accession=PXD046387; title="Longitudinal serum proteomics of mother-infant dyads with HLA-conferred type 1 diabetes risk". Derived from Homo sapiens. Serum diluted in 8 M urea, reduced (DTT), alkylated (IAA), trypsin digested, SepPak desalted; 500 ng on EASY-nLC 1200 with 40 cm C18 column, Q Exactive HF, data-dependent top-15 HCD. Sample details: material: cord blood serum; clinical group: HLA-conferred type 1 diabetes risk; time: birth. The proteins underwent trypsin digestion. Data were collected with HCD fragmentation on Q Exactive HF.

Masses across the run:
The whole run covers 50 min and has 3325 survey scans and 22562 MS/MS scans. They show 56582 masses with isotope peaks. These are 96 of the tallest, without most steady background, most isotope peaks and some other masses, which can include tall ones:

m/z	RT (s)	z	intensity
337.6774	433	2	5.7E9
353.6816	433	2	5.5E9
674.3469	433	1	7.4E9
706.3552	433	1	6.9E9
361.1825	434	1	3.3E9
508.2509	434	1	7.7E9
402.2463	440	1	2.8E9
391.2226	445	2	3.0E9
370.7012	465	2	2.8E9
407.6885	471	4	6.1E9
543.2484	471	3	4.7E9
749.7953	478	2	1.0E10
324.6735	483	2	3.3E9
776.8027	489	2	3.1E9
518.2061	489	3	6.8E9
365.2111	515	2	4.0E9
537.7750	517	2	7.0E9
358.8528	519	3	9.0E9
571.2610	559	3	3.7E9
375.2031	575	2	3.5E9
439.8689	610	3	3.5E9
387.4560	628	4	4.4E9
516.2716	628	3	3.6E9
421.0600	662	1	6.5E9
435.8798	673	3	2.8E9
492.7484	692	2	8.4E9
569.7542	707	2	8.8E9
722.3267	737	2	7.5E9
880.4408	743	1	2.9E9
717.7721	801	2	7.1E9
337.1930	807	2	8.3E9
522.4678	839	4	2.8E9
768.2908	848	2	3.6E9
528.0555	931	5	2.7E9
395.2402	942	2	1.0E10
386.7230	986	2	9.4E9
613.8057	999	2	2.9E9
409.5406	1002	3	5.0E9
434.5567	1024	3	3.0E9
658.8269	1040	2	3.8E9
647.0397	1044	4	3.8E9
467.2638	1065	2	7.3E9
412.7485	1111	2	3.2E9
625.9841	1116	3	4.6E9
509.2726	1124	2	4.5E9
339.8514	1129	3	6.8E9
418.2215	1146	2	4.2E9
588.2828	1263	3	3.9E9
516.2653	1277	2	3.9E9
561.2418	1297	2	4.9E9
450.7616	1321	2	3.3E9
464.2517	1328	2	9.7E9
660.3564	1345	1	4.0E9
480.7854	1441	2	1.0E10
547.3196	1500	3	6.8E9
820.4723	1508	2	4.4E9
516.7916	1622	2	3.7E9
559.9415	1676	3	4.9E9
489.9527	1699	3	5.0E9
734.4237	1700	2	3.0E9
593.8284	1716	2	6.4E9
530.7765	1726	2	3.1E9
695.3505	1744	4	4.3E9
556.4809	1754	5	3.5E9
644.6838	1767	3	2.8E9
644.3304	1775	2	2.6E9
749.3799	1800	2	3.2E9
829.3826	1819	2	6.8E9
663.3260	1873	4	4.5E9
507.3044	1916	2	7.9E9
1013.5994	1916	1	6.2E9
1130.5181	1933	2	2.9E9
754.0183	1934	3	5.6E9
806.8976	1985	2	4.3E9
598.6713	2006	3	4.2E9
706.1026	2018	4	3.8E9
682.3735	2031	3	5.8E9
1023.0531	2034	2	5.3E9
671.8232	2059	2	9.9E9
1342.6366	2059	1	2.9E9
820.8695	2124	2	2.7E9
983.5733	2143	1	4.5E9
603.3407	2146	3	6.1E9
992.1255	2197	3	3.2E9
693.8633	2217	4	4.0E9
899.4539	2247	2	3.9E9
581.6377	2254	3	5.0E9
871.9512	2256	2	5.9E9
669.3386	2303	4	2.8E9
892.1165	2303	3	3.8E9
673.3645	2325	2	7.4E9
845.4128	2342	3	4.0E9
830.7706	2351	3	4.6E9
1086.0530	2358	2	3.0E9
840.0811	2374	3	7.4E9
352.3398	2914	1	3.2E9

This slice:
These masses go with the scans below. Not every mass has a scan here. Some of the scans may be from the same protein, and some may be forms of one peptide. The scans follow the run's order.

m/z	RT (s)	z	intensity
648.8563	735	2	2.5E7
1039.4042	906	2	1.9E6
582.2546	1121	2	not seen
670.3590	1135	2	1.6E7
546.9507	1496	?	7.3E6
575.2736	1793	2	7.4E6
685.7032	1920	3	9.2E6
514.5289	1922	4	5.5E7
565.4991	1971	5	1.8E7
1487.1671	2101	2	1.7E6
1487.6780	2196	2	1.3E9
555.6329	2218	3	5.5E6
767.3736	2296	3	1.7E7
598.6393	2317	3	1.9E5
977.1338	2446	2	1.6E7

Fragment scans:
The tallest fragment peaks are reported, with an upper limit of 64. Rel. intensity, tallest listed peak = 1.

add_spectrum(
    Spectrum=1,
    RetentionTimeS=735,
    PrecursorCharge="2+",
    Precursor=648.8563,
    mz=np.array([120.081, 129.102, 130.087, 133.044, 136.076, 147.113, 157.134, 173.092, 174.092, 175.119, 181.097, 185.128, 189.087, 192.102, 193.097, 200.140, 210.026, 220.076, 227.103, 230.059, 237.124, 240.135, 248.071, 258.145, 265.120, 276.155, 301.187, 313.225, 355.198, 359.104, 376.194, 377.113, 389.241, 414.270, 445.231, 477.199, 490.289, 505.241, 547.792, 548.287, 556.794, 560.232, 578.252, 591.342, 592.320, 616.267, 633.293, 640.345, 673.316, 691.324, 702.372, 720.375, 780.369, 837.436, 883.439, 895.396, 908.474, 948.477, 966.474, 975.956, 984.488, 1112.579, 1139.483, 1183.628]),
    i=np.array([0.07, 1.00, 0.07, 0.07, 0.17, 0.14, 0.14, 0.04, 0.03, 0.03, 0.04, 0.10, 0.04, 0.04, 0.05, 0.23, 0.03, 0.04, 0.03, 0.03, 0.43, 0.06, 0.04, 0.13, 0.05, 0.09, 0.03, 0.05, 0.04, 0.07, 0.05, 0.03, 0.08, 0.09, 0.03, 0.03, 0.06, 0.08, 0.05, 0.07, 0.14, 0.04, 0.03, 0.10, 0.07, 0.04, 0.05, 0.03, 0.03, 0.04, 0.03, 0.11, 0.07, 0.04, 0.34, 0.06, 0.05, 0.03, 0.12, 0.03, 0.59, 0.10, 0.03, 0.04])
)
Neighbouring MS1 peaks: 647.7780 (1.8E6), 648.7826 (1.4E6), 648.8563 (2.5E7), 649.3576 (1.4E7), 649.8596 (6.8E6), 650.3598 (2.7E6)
Match: LAKTYETTLEK 99%
From: Albumin (ALB, P02768)
Peak assignments:
m/z 129.10: y1-H2O+
m/z 130.09: y1-NH3+
m/z 136.08: Imm-Y
m/z 147.11: y1+
m/z 157.13: a2+
m/z 185.13: b2+
m/z 200.14: AK internal
m/z 237.12: TY-CO internal
m/z 258.15: y2-H2O+
m/z 265.12: TY internal
m/z 276.16: y2+
m/z 301.19: AKT internal
m/z 313.23: b3+
m/z 389.24: y3+
m/z 414.27: b4+
m/z 445.23: ETTL internal
m/z 490.29: y4+
m/z 547.79: y9-H2O++
m/z 548.29: y9-NH3++
m/z 556.79: y9++
m/z 591.34: y5+
m/z 592.32: y10++
m/z 640.35: parent-NH3++
m/z 702.37: y6-H2O+
m/z 720.38: y6+
m/z 883.44: y7+
m/z 908.47: b8+
m/z 966.47: y8-H2O+
m/z 984.49: y8+
m/z 1112.58: y9+
m/z 1183.63: y10+

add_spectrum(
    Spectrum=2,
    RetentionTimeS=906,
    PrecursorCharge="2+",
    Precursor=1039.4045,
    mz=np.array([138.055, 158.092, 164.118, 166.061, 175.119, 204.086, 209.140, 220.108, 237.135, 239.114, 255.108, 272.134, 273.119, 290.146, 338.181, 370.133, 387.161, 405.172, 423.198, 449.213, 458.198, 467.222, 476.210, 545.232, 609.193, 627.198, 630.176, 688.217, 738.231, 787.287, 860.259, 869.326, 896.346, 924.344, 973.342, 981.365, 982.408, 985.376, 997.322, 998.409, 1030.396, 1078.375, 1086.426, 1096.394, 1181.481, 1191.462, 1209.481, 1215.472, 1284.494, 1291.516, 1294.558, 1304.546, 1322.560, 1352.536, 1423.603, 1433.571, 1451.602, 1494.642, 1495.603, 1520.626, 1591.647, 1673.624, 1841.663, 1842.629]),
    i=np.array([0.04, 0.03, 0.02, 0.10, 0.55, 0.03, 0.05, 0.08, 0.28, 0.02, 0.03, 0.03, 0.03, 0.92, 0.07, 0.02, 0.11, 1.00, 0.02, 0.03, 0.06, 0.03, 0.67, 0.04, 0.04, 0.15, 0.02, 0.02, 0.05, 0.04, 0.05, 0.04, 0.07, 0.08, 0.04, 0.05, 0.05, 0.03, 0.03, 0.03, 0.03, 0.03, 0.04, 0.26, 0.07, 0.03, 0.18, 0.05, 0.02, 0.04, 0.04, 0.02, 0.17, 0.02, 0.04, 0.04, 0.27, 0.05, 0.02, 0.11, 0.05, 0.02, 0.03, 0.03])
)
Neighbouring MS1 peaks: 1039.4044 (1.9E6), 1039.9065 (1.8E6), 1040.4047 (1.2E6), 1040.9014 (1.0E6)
Match: VHTEC(cam)C(cam)HGDLLEC(triox)ADDR 90%
From: Albumin (ALB, P02768)
Peak assignments:
m/z 158.09: y1-NH3+
m/z 175.12: y1+
m/z 209.14: a2+
m/z 237.14: b2+
m/z 239.11: HT internal
m/z 272.13: y2-H2O+
m/z 273.12: y2-NH3+
m/z 290.15: y2+
m/z 338.18: b3+
m/z 387.16: y3-H2O+
m/z 405.17: y3+
m/z 423.20: HGDL internal
m/z 449.21: b4-H2O+
m/z 458.20: y4-H2O+
m/z 467.22: b4+
m/z 476.21: y4+
m/z 609.19: y5-H2O+
m/z 627.20: y5+
m/z 738.23: y6-H2O+
m/z 787.29: b6+
m/z 869.33: y7+
m/z 896.35: a7+
m/z 924.34: b7+
m/z 981.37: b8+
m/z 982.41: y8+
m/z 1030.40: parent-H2O++
m/z 1078.38: b9-H2O+
m/z 1096.39: b9+
m/z 1181.48: a10+
m/z 1191.46: b10-H2O+
m/z 1209.48: b10+
m/z 1291.52: y11+
m/z 1294.56: a11+
m/z 1304.55: b11-H2O+
m/z 1322.56: b11+
m/z 1423.60: a12+
m/z 1451.60: b12+
m/z 1673.62: b14+
m/z 1841.66: y15+

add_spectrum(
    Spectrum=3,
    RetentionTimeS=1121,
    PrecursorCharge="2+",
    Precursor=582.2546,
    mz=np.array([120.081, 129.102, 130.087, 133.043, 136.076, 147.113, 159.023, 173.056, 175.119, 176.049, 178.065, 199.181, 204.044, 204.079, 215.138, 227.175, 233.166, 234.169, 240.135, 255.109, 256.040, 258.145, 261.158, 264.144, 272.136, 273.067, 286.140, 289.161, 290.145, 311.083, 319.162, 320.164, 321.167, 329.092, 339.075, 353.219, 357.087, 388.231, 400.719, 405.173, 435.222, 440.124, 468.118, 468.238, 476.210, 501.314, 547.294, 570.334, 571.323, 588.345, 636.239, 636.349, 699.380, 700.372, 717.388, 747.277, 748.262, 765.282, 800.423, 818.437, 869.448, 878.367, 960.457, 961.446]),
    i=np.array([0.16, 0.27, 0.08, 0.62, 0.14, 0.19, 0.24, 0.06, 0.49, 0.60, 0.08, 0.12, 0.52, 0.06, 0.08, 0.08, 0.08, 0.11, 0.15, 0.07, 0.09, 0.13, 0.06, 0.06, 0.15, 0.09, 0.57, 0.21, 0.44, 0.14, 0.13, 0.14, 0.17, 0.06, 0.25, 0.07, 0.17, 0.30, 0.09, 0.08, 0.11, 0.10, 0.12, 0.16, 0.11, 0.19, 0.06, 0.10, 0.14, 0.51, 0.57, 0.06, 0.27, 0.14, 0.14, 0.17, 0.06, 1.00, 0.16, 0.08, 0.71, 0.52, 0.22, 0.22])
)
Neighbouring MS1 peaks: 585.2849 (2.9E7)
Relative to scan 2, the neutral mass is about 914.30 Da lighter. Recurring here: scan 2's y1+, y2+, y3+ and y4+.
Match: GDLLEC(cam)ADDR 99%
From: Albumin (ALB, P02768)
Peak assignments:
m/z 133.04: Imm-C(cam)
m/z 173.06: b2+
m/z 175.12: y1+
m/z 258.15: a3+
m/z 272.14: y2-H2O+
m/z 286.14: b3+
m/z 290.15: y2+
m/z 405.17: y3+
m/z 476.21: y4+
m/z 636.24: y5+
m/z 747.28: y6-H2O+
m/z 748.26: y6-NH3+
m/z 765.28: y6+
m/z 878.37: y7+

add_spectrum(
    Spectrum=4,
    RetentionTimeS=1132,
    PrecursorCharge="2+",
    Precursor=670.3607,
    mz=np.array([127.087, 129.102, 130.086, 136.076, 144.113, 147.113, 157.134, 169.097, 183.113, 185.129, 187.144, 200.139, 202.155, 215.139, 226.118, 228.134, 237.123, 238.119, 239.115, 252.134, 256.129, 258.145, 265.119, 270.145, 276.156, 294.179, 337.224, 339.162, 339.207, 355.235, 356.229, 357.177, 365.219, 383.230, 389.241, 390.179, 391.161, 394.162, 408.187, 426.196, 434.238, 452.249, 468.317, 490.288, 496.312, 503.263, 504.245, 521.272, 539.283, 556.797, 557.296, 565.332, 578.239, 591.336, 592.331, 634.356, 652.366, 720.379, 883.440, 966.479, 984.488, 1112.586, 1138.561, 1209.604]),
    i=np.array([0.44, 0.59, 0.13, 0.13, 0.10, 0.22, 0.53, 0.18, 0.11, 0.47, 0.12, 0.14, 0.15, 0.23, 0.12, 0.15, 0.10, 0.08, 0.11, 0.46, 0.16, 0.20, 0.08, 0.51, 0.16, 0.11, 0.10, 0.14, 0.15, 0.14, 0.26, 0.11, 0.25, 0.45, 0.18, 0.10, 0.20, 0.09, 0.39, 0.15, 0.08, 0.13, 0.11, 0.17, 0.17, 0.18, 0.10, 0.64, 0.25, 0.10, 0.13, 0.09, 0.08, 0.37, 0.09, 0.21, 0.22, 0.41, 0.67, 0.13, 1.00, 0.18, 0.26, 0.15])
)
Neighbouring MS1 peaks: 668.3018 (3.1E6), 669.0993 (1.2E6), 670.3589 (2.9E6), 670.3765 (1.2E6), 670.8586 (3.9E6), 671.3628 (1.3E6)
Compared with scan 1, the neutral mass is about 43.01 Da heavier. Shared peaks include that scan's y3+, y4+, y5+, y6+, y7+, y8+, y9+ and y9++. Shifted by that mass: scan 1's b2+ to 228.13, b3+ to 356.23.
Match: (carb)-LAKTYETTLEK 70%; LAK(carb)TYETTLEK 10%
The site of the modification is ambiguous.
From: Albumin (ALB, P02768)
Peak assignments under the best match:
m/z 129.10: a1+
m/z 130.09: y1-NH3+
m/z 136.08: Imm-Y
m/z 147.11: y1+
m/z 200.14: a2+
m/z 228.13: b2+
m/z 258.15: y2-H2O+
m/z 276.16: y2+
m/z 339.21: b3-NH3+
m/z 356.23: b3+
m/z 389.24: y3+
m/z 394.16: TYE internal
m/z 490.29: y4+
m/z 556.80: y9++
m/z 557.30: y9++ iso1
m/z 591.34: y5+
m/z 720.38: y6+
m/z 883.44: y7+
m/z 966.48: y8-H2O+
m/z 984.49: y8+
m/z 1112.59: y9+

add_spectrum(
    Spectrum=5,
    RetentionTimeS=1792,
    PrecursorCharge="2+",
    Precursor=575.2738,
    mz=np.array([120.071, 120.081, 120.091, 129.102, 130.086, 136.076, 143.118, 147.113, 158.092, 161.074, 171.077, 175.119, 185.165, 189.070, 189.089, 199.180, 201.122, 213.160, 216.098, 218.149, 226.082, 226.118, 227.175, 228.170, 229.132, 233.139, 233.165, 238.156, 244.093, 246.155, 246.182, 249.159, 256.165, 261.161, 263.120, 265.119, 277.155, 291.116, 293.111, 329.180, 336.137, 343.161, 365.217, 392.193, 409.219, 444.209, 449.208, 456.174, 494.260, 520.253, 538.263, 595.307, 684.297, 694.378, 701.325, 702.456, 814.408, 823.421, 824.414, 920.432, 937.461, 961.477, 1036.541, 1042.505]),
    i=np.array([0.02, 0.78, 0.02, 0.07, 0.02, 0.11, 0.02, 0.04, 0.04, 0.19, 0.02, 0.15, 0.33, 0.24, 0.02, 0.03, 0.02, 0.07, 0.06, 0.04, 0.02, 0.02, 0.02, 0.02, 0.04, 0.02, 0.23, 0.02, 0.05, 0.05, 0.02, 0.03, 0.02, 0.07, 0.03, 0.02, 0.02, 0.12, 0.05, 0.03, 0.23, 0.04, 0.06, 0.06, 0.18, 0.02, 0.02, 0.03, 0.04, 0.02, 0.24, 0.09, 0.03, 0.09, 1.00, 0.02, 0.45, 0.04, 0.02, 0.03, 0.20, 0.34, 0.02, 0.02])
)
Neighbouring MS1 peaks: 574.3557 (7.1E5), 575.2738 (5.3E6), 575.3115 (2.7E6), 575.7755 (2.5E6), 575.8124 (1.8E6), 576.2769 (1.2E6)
Match: GMFLYEYAR 99%
From: Albumin (ALB, P02768)
Peak assignments:
m/z 120.08: Imm-F
m/z 136.08: Imm-Y
m/z 158.09: y1-NH3+
m/z 161.07: a2+
m/z 175.12: y1+
m/z 189.07: b2+
m/z 229.13: y2-NH3+
m/z 233.17: FL-CO internal
m/z 246.16: y2+
m/z 249.16: LY-CO internal
m/z 261.16: FL internal
m/z 265.12: YE-CO internal
m/z 277.16: LY internal
m/z 293.11: YE internal
m/z 336.14: b3+
m/z 392.19: y3-NH3+
m/z 409.22: y3+
m/z 456.17: YEY internal
m/z 520.25: y4-H2O+
m/z 538.26: y4+
m/z 684.30: y5-NH3+
m/z 701.33: y5+
m/z 814.41: y6+
m/z 961.48: y7+

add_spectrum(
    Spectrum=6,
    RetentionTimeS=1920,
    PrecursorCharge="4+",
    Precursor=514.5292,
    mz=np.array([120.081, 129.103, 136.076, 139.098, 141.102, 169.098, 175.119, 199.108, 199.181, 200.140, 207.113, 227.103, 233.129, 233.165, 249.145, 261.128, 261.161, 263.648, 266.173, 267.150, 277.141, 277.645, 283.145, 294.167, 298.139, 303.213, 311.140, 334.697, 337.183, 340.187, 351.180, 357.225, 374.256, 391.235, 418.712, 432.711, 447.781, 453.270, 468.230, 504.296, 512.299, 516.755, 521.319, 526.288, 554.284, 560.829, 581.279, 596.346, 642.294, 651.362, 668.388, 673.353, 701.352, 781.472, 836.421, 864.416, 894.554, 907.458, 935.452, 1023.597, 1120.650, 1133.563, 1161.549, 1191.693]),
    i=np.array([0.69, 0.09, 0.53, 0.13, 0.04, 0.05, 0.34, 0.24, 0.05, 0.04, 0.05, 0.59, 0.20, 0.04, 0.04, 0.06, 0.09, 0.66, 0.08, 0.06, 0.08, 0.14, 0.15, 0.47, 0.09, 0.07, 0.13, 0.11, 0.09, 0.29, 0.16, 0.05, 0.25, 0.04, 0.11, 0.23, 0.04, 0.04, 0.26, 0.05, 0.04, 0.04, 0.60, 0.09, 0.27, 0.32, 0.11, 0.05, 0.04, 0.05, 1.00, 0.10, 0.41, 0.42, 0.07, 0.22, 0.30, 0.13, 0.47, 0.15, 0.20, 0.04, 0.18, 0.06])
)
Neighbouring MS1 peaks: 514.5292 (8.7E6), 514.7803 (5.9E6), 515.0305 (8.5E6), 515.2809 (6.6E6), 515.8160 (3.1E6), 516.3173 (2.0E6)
Match: RHPYFYAPELLFFAKR 99%
From: Albumin (ALB, P02768)
Peak assignments:
m/z 120.08: Imm-F
m/z 136.08: Imm-Y
m/z 141.10: AP-CO internal
m/z 169.10: AP internal
m/z 175.12: y1+
m/z 199.11: PE-CO internal
m/z 200.14: AK internal
m/z 227.10: PE internal
m/z 261.16: y4++
m/z 266.17: a2+
m/z 277.14: b2-NH3+
m/z 277.65: b4++
m/z 283.15: YF-CO internal
m/z 294.17: b2+
m/z 298.14: APE internal
m/z 303.21: y2+
m/z 311.14: YF internal
m/z 334.70: y5++
m/z 340.19: PEL internal
m/z 351.18: b5++
m/z 357.23: y3-NH3+
m/z 391.24: y6++
m/z 432.71: b6++
m/z 447.78: y7++
m/z 453.27: PELL internal
m/z 468.23: b7++
m/z 504.30: y4-NH3+
m/z 512.30: y8++
m/z 516.76: b8++
m/z 521.32: y4+
m/z 526.29: a4+
m/z 554.28: b4+
m/z 560.83: y9++
m/z 581.28: b9++
m/z 596.35: y10++
m/z 642.29: PYFYA internal
m/z 651.36: y5-NH3+
m/z 668.39: y5+
m/z 673.35: a5+
m/z 701.35: b5+
m/z 781.47: y6+
m/z 836.42: a6+
m/z 864.42: b6+
m/z 894.55: y7+
m/z 907.46: a7+
m/z 935.45: b7+
m/z 1023.60: y8+
m/z 1120.65: y9+
m/z 1161.55: b9+
m/z 1191.69: y10+

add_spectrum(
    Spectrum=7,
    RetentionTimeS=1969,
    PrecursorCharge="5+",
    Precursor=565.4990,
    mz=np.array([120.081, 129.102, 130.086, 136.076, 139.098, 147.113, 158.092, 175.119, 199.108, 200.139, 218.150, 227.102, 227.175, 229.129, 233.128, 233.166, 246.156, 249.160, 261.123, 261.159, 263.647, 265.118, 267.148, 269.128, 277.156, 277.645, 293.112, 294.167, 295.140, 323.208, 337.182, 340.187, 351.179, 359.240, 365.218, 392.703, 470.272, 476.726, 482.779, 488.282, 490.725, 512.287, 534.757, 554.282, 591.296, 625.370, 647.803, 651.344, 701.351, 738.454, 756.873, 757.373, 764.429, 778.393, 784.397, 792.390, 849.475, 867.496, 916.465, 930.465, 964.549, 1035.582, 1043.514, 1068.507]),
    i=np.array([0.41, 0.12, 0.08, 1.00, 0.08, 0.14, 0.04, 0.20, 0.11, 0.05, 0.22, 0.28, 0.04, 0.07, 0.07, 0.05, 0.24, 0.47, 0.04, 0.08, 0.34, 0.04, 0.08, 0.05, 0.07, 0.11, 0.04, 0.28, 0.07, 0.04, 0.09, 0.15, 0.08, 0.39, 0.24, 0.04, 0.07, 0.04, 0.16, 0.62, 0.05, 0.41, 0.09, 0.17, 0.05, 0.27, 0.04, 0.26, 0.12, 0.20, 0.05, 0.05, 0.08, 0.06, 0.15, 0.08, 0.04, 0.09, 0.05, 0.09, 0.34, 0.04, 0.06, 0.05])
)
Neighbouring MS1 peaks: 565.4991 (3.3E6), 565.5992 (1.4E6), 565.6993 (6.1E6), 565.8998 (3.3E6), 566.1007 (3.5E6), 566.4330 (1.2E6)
Match: YLYEIARRHP(ox)YFYAPELLFFAK 20%; YLYEIARRH(ox)PYFYAPELLFFAK 15%
The site of the modification is ambiguous.
From: Albumin (ALB, P02768), if the peptide is right
Peak assignments under the best match:
m/z 120.08: Imm-F
m/z 129.10: y1-H2O+
m/z 130.09: y1-NH3+
m/z 136.08: Imm-Y
m/z 147.11: y1+
m/z 199.11: PE-CO internal
m/z 200.14: y2-H2O+
m/z 218.15: y2+
m/z 227.10: PE internal
m/z 227.18: LL internal
m/z 233.17: LF-CO internal
m/z 249.16: a2+
m/z 261.16: LF internal
m/z 265.12: YE-CO internal
m/z 277.16: b2+
m/z 293.11: YE internal
m/z 294.17: RH internal
m/z 340.19: PEL internal
m/z 365.22: y3+
m/z 470.27: EIAR internal
m/z 482.78: y8++
m/z 512.29: y4+
m/z 625.37: y5+
m/z 738.45: y6+
m/z 867.50: y7+
m/z 930.47: b14++
m/z 964.55: y8+
m/z 1035.58: y9+
m/z 1043.51: b16++

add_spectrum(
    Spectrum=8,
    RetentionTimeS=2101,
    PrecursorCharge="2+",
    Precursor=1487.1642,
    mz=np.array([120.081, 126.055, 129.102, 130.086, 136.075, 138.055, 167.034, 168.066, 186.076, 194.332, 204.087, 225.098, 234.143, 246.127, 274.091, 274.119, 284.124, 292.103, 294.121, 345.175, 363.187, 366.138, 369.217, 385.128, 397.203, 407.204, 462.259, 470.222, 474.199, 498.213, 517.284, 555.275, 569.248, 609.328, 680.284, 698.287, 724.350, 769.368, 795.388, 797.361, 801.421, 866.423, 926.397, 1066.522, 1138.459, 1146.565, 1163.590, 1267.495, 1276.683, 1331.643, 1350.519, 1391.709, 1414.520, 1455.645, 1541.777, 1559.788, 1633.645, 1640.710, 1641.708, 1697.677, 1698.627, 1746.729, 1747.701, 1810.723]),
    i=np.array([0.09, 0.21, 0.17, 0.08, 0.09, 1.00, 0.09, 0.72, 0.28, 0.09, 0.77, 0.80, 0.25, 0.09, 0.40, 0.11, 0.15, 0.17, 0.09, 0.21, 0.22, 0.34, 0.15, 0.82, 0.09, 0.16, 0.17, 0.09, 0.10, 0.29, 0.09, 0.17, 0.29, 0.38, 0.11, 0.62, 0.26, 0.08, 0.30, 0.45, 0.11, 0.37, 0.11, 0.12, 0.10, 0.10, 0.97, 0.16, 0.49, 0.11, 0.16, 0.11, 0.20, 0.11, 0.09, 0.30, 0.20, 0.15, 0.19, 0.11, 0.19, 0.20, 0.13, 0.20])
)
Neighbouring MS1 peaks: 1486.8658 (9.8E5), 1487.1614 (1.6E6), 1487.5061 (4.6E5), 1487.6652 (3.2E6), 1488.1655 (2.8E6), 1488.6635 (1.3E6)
Match: SHC(cam)IAEVEN(-nh3)DEM(ox)PADLPSLAADFVESK 75%
From: Albumin (ALB, P02768), if the peptide is right
Peak assignments:
m/z 120.08: Imm-F
m/z 129.10: y1-H2O+
m/z 130.09: y1-NH3+
m/z 225.10: b2+
m/z 234.14: y2+
m/z 246.13: C(cam)I-CO internal
m/z 274.12: C(cam)I internal
m/z 284.12: PAD internal
m/z 345.18: y3-H2O+
m/z 363.19: y3+
m/z 385.13: b3+
m/z 462.26: y4+
m/z 474.20: C(cam)IAE internal
m/z 498.21: b4+
m/z 555.28: PSLAAD internal
m/z 569.25: b5+
m/z 609.33: y5+
m/z 680.28: b6-H2O+
m/z 698.29: b6+
m/z 724.35: y6+
m/z 769.37: a7+
m/z 795.39: y7+
m/z 797.36: b7+
m/z 866.42: y8+
m/z 926.40: b8+
m/z 1066.52: y10+
m/z 1138.46: b10+
m/z 1146.57: y11-NH3+
m/z 1163.59: y11+
m/z 1267.50: b11+
m/z 1276.68: y12+
m/z 1350.52: b12-CH4SO+
m/z 1391.71: y13+
m/z 1414.52: b12+
m/z 1541.78: y15-H2O+
m/z 1559.79: y15+
m/z 1633.65: b15-CH4SO+
m/z 1746.73: b16-CH4SO+
m/z 1810.72: b16+

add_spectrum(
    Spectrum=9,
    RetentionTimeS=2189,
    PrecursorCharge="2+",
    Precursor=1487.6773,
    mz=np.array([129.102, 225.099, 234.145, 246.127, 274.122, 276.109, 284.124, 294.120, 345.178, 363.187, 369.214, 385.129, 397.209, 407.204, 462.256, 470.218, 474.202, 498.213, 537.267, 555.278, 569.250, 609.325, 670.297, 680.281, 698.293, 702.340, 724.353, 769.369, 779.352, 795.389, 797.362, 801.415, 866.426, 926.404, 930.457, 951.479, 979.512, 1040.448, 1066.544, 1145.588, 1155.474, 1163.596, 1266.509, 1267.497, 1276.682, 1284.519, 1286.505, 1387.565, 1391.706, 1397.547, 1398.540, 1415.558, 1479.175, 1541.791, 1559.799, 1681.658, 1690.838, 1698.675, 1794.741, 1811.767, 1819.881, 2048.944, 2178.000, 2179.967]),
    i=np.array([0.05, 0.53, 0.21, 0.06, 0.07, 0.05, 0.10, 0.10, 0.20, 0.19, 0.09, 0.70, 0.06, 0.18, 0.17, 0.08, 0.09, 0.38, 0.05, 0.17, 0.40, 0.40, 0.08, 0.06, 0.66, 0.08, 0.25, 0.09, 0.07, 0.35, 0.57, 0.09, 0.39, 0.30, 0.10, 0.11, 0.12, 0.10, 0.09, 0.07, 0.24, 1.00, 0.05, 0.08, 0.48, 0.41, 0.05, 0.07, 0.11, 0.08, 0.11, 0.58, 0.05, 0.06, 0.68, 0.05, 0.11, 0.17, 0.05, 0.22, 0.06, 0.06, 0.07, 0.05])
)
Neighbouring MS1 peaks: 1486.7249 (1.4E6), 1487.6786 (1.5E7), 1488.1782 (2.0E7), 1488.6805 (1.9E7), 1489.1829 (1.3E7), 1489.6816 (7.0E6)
Match: SHC(cam)IAEVENDEMPADLPSLAADFVESK 99%
From: Albumin (ALB, P02768)
Peak assignments:
m/z 129.10: y1-H2O+
m/z 225.10: b2+
m/z 234.15: y2+
m/z 246.13: C(cam)I-CO internal
m/z 274.12: C(cam)I internal
m/z 284.12: PAD internal
m/z 345.18: y3-H2O+
m/z 363.19: y3+
m/z 369.21: PSLA internal
m/z 385.13: b3+
m/z 397.21: PADL internal
m/z 462.26: y4+
m/z 470.22: a4+
m/z 474.20: C(cam)IAE internal
m/z 498.21: b4+
m/z 555.28: PSLAAD internal
m/z 569.25: b5+
m/z 609.33: y5+
m/z 670.30: a6+
m/z 680.28: b6-H2O+
m/z 698.29: b6+
m/z 724.35: y6+
m/z 769.37: a7+
m/z 779.35: b7-H2O+
m/z 795.39: y7+
m/z 797.36: b7+
m/z 866.43: y8+
m/z 926.40: b8+
m/z 979.51: y9+
m/z 1040.45: b9+
m/z 1066.54: y10+
m/z 1145.59: y11-H2O+
m/z 1155.47: b10+
m/z 1163.60: y11+
m/z 1266.51: b11-H2O+
m/z 1267.50: b11-NH3+
m/z 1276.68: y12+
m/z 1284.52: b11+
m/z 1387.57: a12+
m/z 1391.71: y13+
m/z 1397.55: b12-H2O+
m/z 1398.54: b12-NH3+
m/z 1415.56: b12+
m/z 1479.18: parent-NH3++
m/z 1541.79: y15-H2O+
m/z 1559.80: y15+
m/z 1681.66: b15-NH3+
m/z 1690.84: y16+
m/z 1698.68: b15+
m/z 1794.74: b16-NH3+
m/z 1811.77: b16+
m/z 1819.88: y17+
m/z 2048.94: y19+
m/z 2178.00: y20+
m/z 2179.97: b20+

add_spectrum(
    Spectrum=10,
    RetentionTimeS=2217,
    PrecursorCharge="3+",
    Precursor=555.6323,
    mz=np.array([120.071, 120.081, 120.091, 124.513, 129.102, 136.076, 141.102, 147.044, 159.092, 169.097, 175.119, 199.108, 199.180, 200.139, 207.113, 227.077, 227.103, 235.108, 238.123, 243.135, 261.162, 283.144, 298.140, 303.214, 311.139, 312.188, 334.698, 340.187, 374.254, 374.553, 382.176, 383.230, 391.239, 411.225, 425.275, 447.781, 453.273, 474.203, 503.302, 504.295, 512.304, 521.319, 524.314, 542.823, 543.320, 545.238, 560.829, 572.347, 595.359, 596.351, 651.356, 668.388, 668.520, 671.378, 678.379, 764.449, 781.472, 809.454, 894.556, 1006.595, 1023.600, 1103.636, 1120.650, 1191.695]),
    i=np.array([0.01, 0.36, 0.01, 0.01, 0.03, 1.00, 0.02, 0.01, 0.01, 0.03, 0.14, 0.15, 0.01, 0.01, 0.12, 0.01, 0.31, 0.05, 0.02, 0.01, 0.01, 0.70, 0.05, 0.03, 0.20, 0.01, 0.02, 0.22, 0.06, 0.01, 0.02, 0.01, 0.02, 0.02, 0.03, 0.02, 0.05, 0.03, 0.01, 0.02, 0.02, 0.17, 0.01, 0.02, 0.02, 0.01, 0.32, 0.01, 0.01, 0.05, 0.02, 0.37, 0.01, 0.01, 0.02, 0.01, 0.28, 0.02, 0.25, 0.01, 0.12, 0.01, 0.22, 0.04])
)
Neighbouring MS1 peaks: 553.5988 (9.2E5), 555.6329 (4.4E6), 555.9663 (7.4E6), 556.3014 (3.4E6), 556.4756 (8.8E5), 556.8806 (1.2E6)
Compared with scan 6, this peptide measures about 390.21 Da lighter. Shared peaks include scan 6's y7+, y7++, y8+, y8++, y9+, y9++, y10+ and y10++. Moved by the same mass: that scan's b5+ to 311.14 (b2+ here), b6+ to 474.20 (b3+ here), b7+ to 545.24 (b4+ here).
Match: YFYAPELLFFAKR 99%
From: Albumin (ALB, P02768)
Peak assignments:
m/z 120.08: Imm-F
m/z 136.08: Imm-Y
m/z 141.10: AP-CO internal
m/z 169.10: AP internal
m/z 175.12: y1+
m/z 199.11: PE-CO internal
m/z 200.14: AK internal
m/z 207.11: YA-CO internal
m/z 227.10: PE internal
m/z 235.11: YA internal
m/z 243.14: EL internal
m/z 261.16: y4++
m/z 283.14: a2+
m/z 298.14: APE internal
m/z 303.21: y2+
m/z 311.14: b2+
m/z 334.70: y5++
m/z 340.19: PEL internal
m/z 374.25: y3+
m/z 382.18: FYA internal
m/z 391.24: y6++
m/z 411.23: APEL internal
m/z 447.78: y7++
m/z 453.27: PELL internal
m/z 474.20: b3+
m/z 503.30: y8-H2O++
m/z 504.30: y4-NH3+
m/z 512.30: y8++
m/z 521.32: y4+
m/z 545.24: b4+
m/z 560.83: y9++
m/z 596.35: y10++
m/z 651.36: y5-NH3+
m/z 668.39: y5+
m/z 764.45: y6-NH3+
m/z 781.47: y6+
m/z 894.56: y7+
m/z 1023.60: y8+
m/z 1120.65: y9+
m/z 1191.70: y10+

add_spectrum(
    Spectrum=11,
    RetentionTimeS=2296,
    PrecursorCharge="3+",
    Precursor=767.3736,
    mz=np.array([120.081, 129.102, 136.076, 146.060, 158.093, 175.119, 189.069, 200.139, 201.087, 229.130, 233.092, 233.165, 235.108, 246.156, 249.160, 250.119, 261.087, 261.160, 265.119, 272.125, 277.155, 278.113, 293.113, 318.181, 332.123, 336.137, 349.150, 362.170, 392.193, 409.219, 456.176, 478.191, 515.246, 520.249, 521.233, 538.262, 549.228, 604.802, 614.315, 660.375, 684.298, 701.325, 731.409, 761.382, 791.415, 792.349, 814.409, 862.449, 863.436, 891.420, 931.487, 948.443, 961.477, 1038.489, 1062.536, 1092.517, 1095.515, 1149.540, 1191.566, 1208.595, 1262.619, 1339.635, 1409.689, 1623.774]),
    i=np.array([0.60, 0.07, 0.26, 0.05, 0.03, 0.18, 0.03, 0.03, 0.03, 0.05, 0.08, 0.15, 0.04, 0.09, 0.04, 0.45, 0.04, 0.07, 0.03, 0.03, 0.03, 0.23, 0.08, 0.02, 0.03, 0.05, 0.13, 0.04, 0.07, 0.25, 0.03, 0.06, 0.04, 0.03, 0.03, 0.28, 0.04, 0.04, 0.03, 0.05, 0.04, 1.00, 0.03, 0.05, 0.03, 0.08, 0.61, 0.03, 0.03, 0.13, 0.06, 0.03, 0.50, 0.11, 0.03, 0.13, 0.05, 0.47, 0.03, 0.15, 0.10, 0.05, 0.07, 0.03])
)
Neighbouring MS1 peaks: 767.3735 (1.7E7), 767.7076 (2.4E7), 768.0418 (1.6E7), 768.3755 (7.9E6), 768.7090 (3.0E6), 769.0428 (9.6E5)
Compared with scan 5, this peptide measures about 1150.57 Da heavier. The peaks in common include scan 5's y1+, y2+, y3+, y4+, y5+, y6+ and y7+. Shifted by that mass: that scan's b2+ to 1339.64 (b12+ here).
Match: NYAEAKDVFLGMFLYEYAR 99%
From: Albumin (ALB, P02768)
Peak assignments:
m/z 120.08: Imm-F
m/z 136.08: Imm-Y
m/z 158.09: y1-NH3+
m/z 175.12: y1+
m/z 189.07: GM internal
m/z 200.14: AK internal
m/z 201.09: AE internal
m/z 229.13: y2-NH3+
m/z 233.17: FL-CO internal
m/z 235.11: YA internal
m/z 246.16: y2+
m/z 249.16: LY-CO internal
m/z 250.12: a2+
m/z 261.09: b2-NH3+
m/z 261.16: FL internal
m/z 265.12: YE-CO internal
m/z 272.13: AEA internal
m/z 277.16: LY internal
m/z 278.11: b2+
m/z 293.11: YE internal
m/z 318.18: FLG internal
m/z 332.12: b3-NH3+
m/z 336.14: GMF internal
m/z 349.15: b3+
m/z 362.17: DVF internal
m/z 392.19: y3-NH3+
m/z 409.22: y3+
m/z 456.18: YEY internal
m/z 478.19: b4+
m/z 520.25: y4-H2O+
m/z 521.23: y4-NH3+
m/z 538.26: y4+
m/z 549.23: b5+
m/z 604.80: b11++
m/z 684.30: y5-NH3+
m/z 701.33: y5+
m/z 792.35: b7+
m/z 814.41: y6+
m/z 891.42: b8+
m/z 961.48: y7+
m/z 1038.49: b9+
m/z 1092.52: y8+
m/z 1149.54: y9+
m/z 1191.57: b11-NH3+
m/z 1208.60: b11+
m/z 1262.62: y10+
m/z 1339.64: b12+
m/z 1409.69: y11+
m/z 1623.77: y13+

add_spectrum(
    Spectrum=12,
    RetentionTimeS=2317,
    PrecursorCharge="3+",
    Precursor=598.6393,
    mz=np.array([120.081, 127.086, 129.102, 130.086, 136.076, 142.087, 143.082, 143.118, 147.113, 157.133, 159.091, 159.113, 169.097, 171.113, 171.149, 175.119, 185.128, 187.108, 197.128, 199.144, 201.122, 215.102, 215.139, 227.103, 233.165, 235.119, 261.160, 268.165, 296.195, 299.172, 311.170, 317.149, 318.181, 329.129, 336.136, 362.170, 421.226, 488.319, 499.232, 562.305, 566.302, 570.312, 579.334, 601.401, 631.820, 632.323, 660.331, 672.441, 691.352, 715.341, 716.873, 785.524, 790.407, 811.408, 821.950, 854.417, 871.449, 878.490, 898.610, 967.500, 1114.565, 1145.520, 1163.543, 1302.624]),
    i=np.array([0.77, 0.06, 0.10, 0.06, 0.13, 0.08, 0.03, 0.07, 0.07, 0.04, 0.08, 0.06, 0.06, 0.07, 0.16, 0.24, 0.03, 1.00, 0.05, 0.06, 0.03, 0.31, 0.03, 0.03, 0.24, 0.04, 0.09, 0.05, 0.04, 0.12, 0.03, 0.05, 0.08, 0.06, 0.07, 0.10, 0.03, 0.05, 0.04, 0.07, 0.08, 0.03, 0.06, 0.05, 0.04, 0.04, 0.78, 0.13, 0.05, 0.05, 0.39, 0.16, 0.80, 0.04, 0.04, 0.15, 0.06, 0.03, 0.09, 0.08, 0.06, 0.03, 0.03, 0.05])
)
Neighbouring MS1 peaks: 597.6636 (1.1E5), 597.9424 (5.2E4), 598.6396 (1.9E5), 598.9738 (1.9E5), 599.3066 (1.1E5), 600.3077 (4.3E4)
Match: DVFLGMFLYEYAR(me)R 85%
From: Albumin (ALB, P02768)
Peak assignments:
m/z 120.08: Imm-F
m/z 136.08: Imm-Y
m/z 143.12: LG-CO internal
m/z 171.11: LG internal
m/z 175.12: y1+
m/z 187.11: a2+
m/z 215.10: b2+
m/z 233.17: FL-CO internal
m/z 261.16: FL internal
m/z 318.18: FLG internal
m/z 336.14: GMF internal
m/z 362.17: b3+
m/z 562.31: y4-NH3+
m/z 566.30: y8++
m/z 579.33: y4+
m/z 631.82: y9++
m/z 632.32: y9++ iso1
m/z 660.33: y10++
m/z 691.35: y5-NH3+
m/z 716.87: y11++
m/z 790.41: y12++
m/z 854.42: y6-NH3+
m/z 871.45: y6+
m/z 967.50: y7-NH3+
m/z 1114.57: y8-NH3+
m/z 1302.62: y10-NH3+

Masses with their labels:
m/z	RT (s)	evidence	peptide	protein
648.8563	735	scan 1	LAKTYETTLEK	ALB
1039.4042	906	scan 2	VHTEC(cam)C(cam)HGDLLEC(triox)ADDR	ALB
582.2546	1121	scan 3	GDLLEC(cam)ADDR	ALB
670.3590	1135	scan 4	(carb)-LAKTYETTLEK (site uncertain)	ALB
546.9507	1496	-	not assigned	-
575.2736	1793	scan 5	GMFLYEYAR	ALB
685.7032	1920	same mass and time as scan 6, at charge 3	RHPYFYAPELLFFAKR	ALB
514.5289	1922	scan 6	RHPYFYAPELLFFAKR	ALB
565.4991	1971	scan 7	YLYEIARRHP(ox)YFYAPELLFFAK (only a guess)	ALB, if the peptide is right
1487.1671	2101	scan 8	SHC(cam)IAEVEN(-nh3)DEM(ox)PADLPSLAADFVESK (uncertain)	ALB, if the peptide is right
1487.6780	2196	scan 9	SHC(cam)IAEVENDEMPADLPSLAADFVESK	ALB
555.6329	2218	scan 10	YFYAPELLFFAKR	ALB
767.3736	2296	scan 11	NYAEAKDVFLGMFLYEYAR	ALB
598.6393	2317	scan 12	DVFLGMFLYEYAR(me)R	ALB
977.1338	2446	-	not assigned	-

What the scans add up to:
- Scans 1, 2, 3, 4, 5, 6, 9, 10, 11 and 12: 9 peptides of Albumin (ALB, P02768). These scans cover residues 169-184, 265-281, 311-337, 342-361 and 373-383 of its 609 residues. Scans 7 and 8 may belong here too.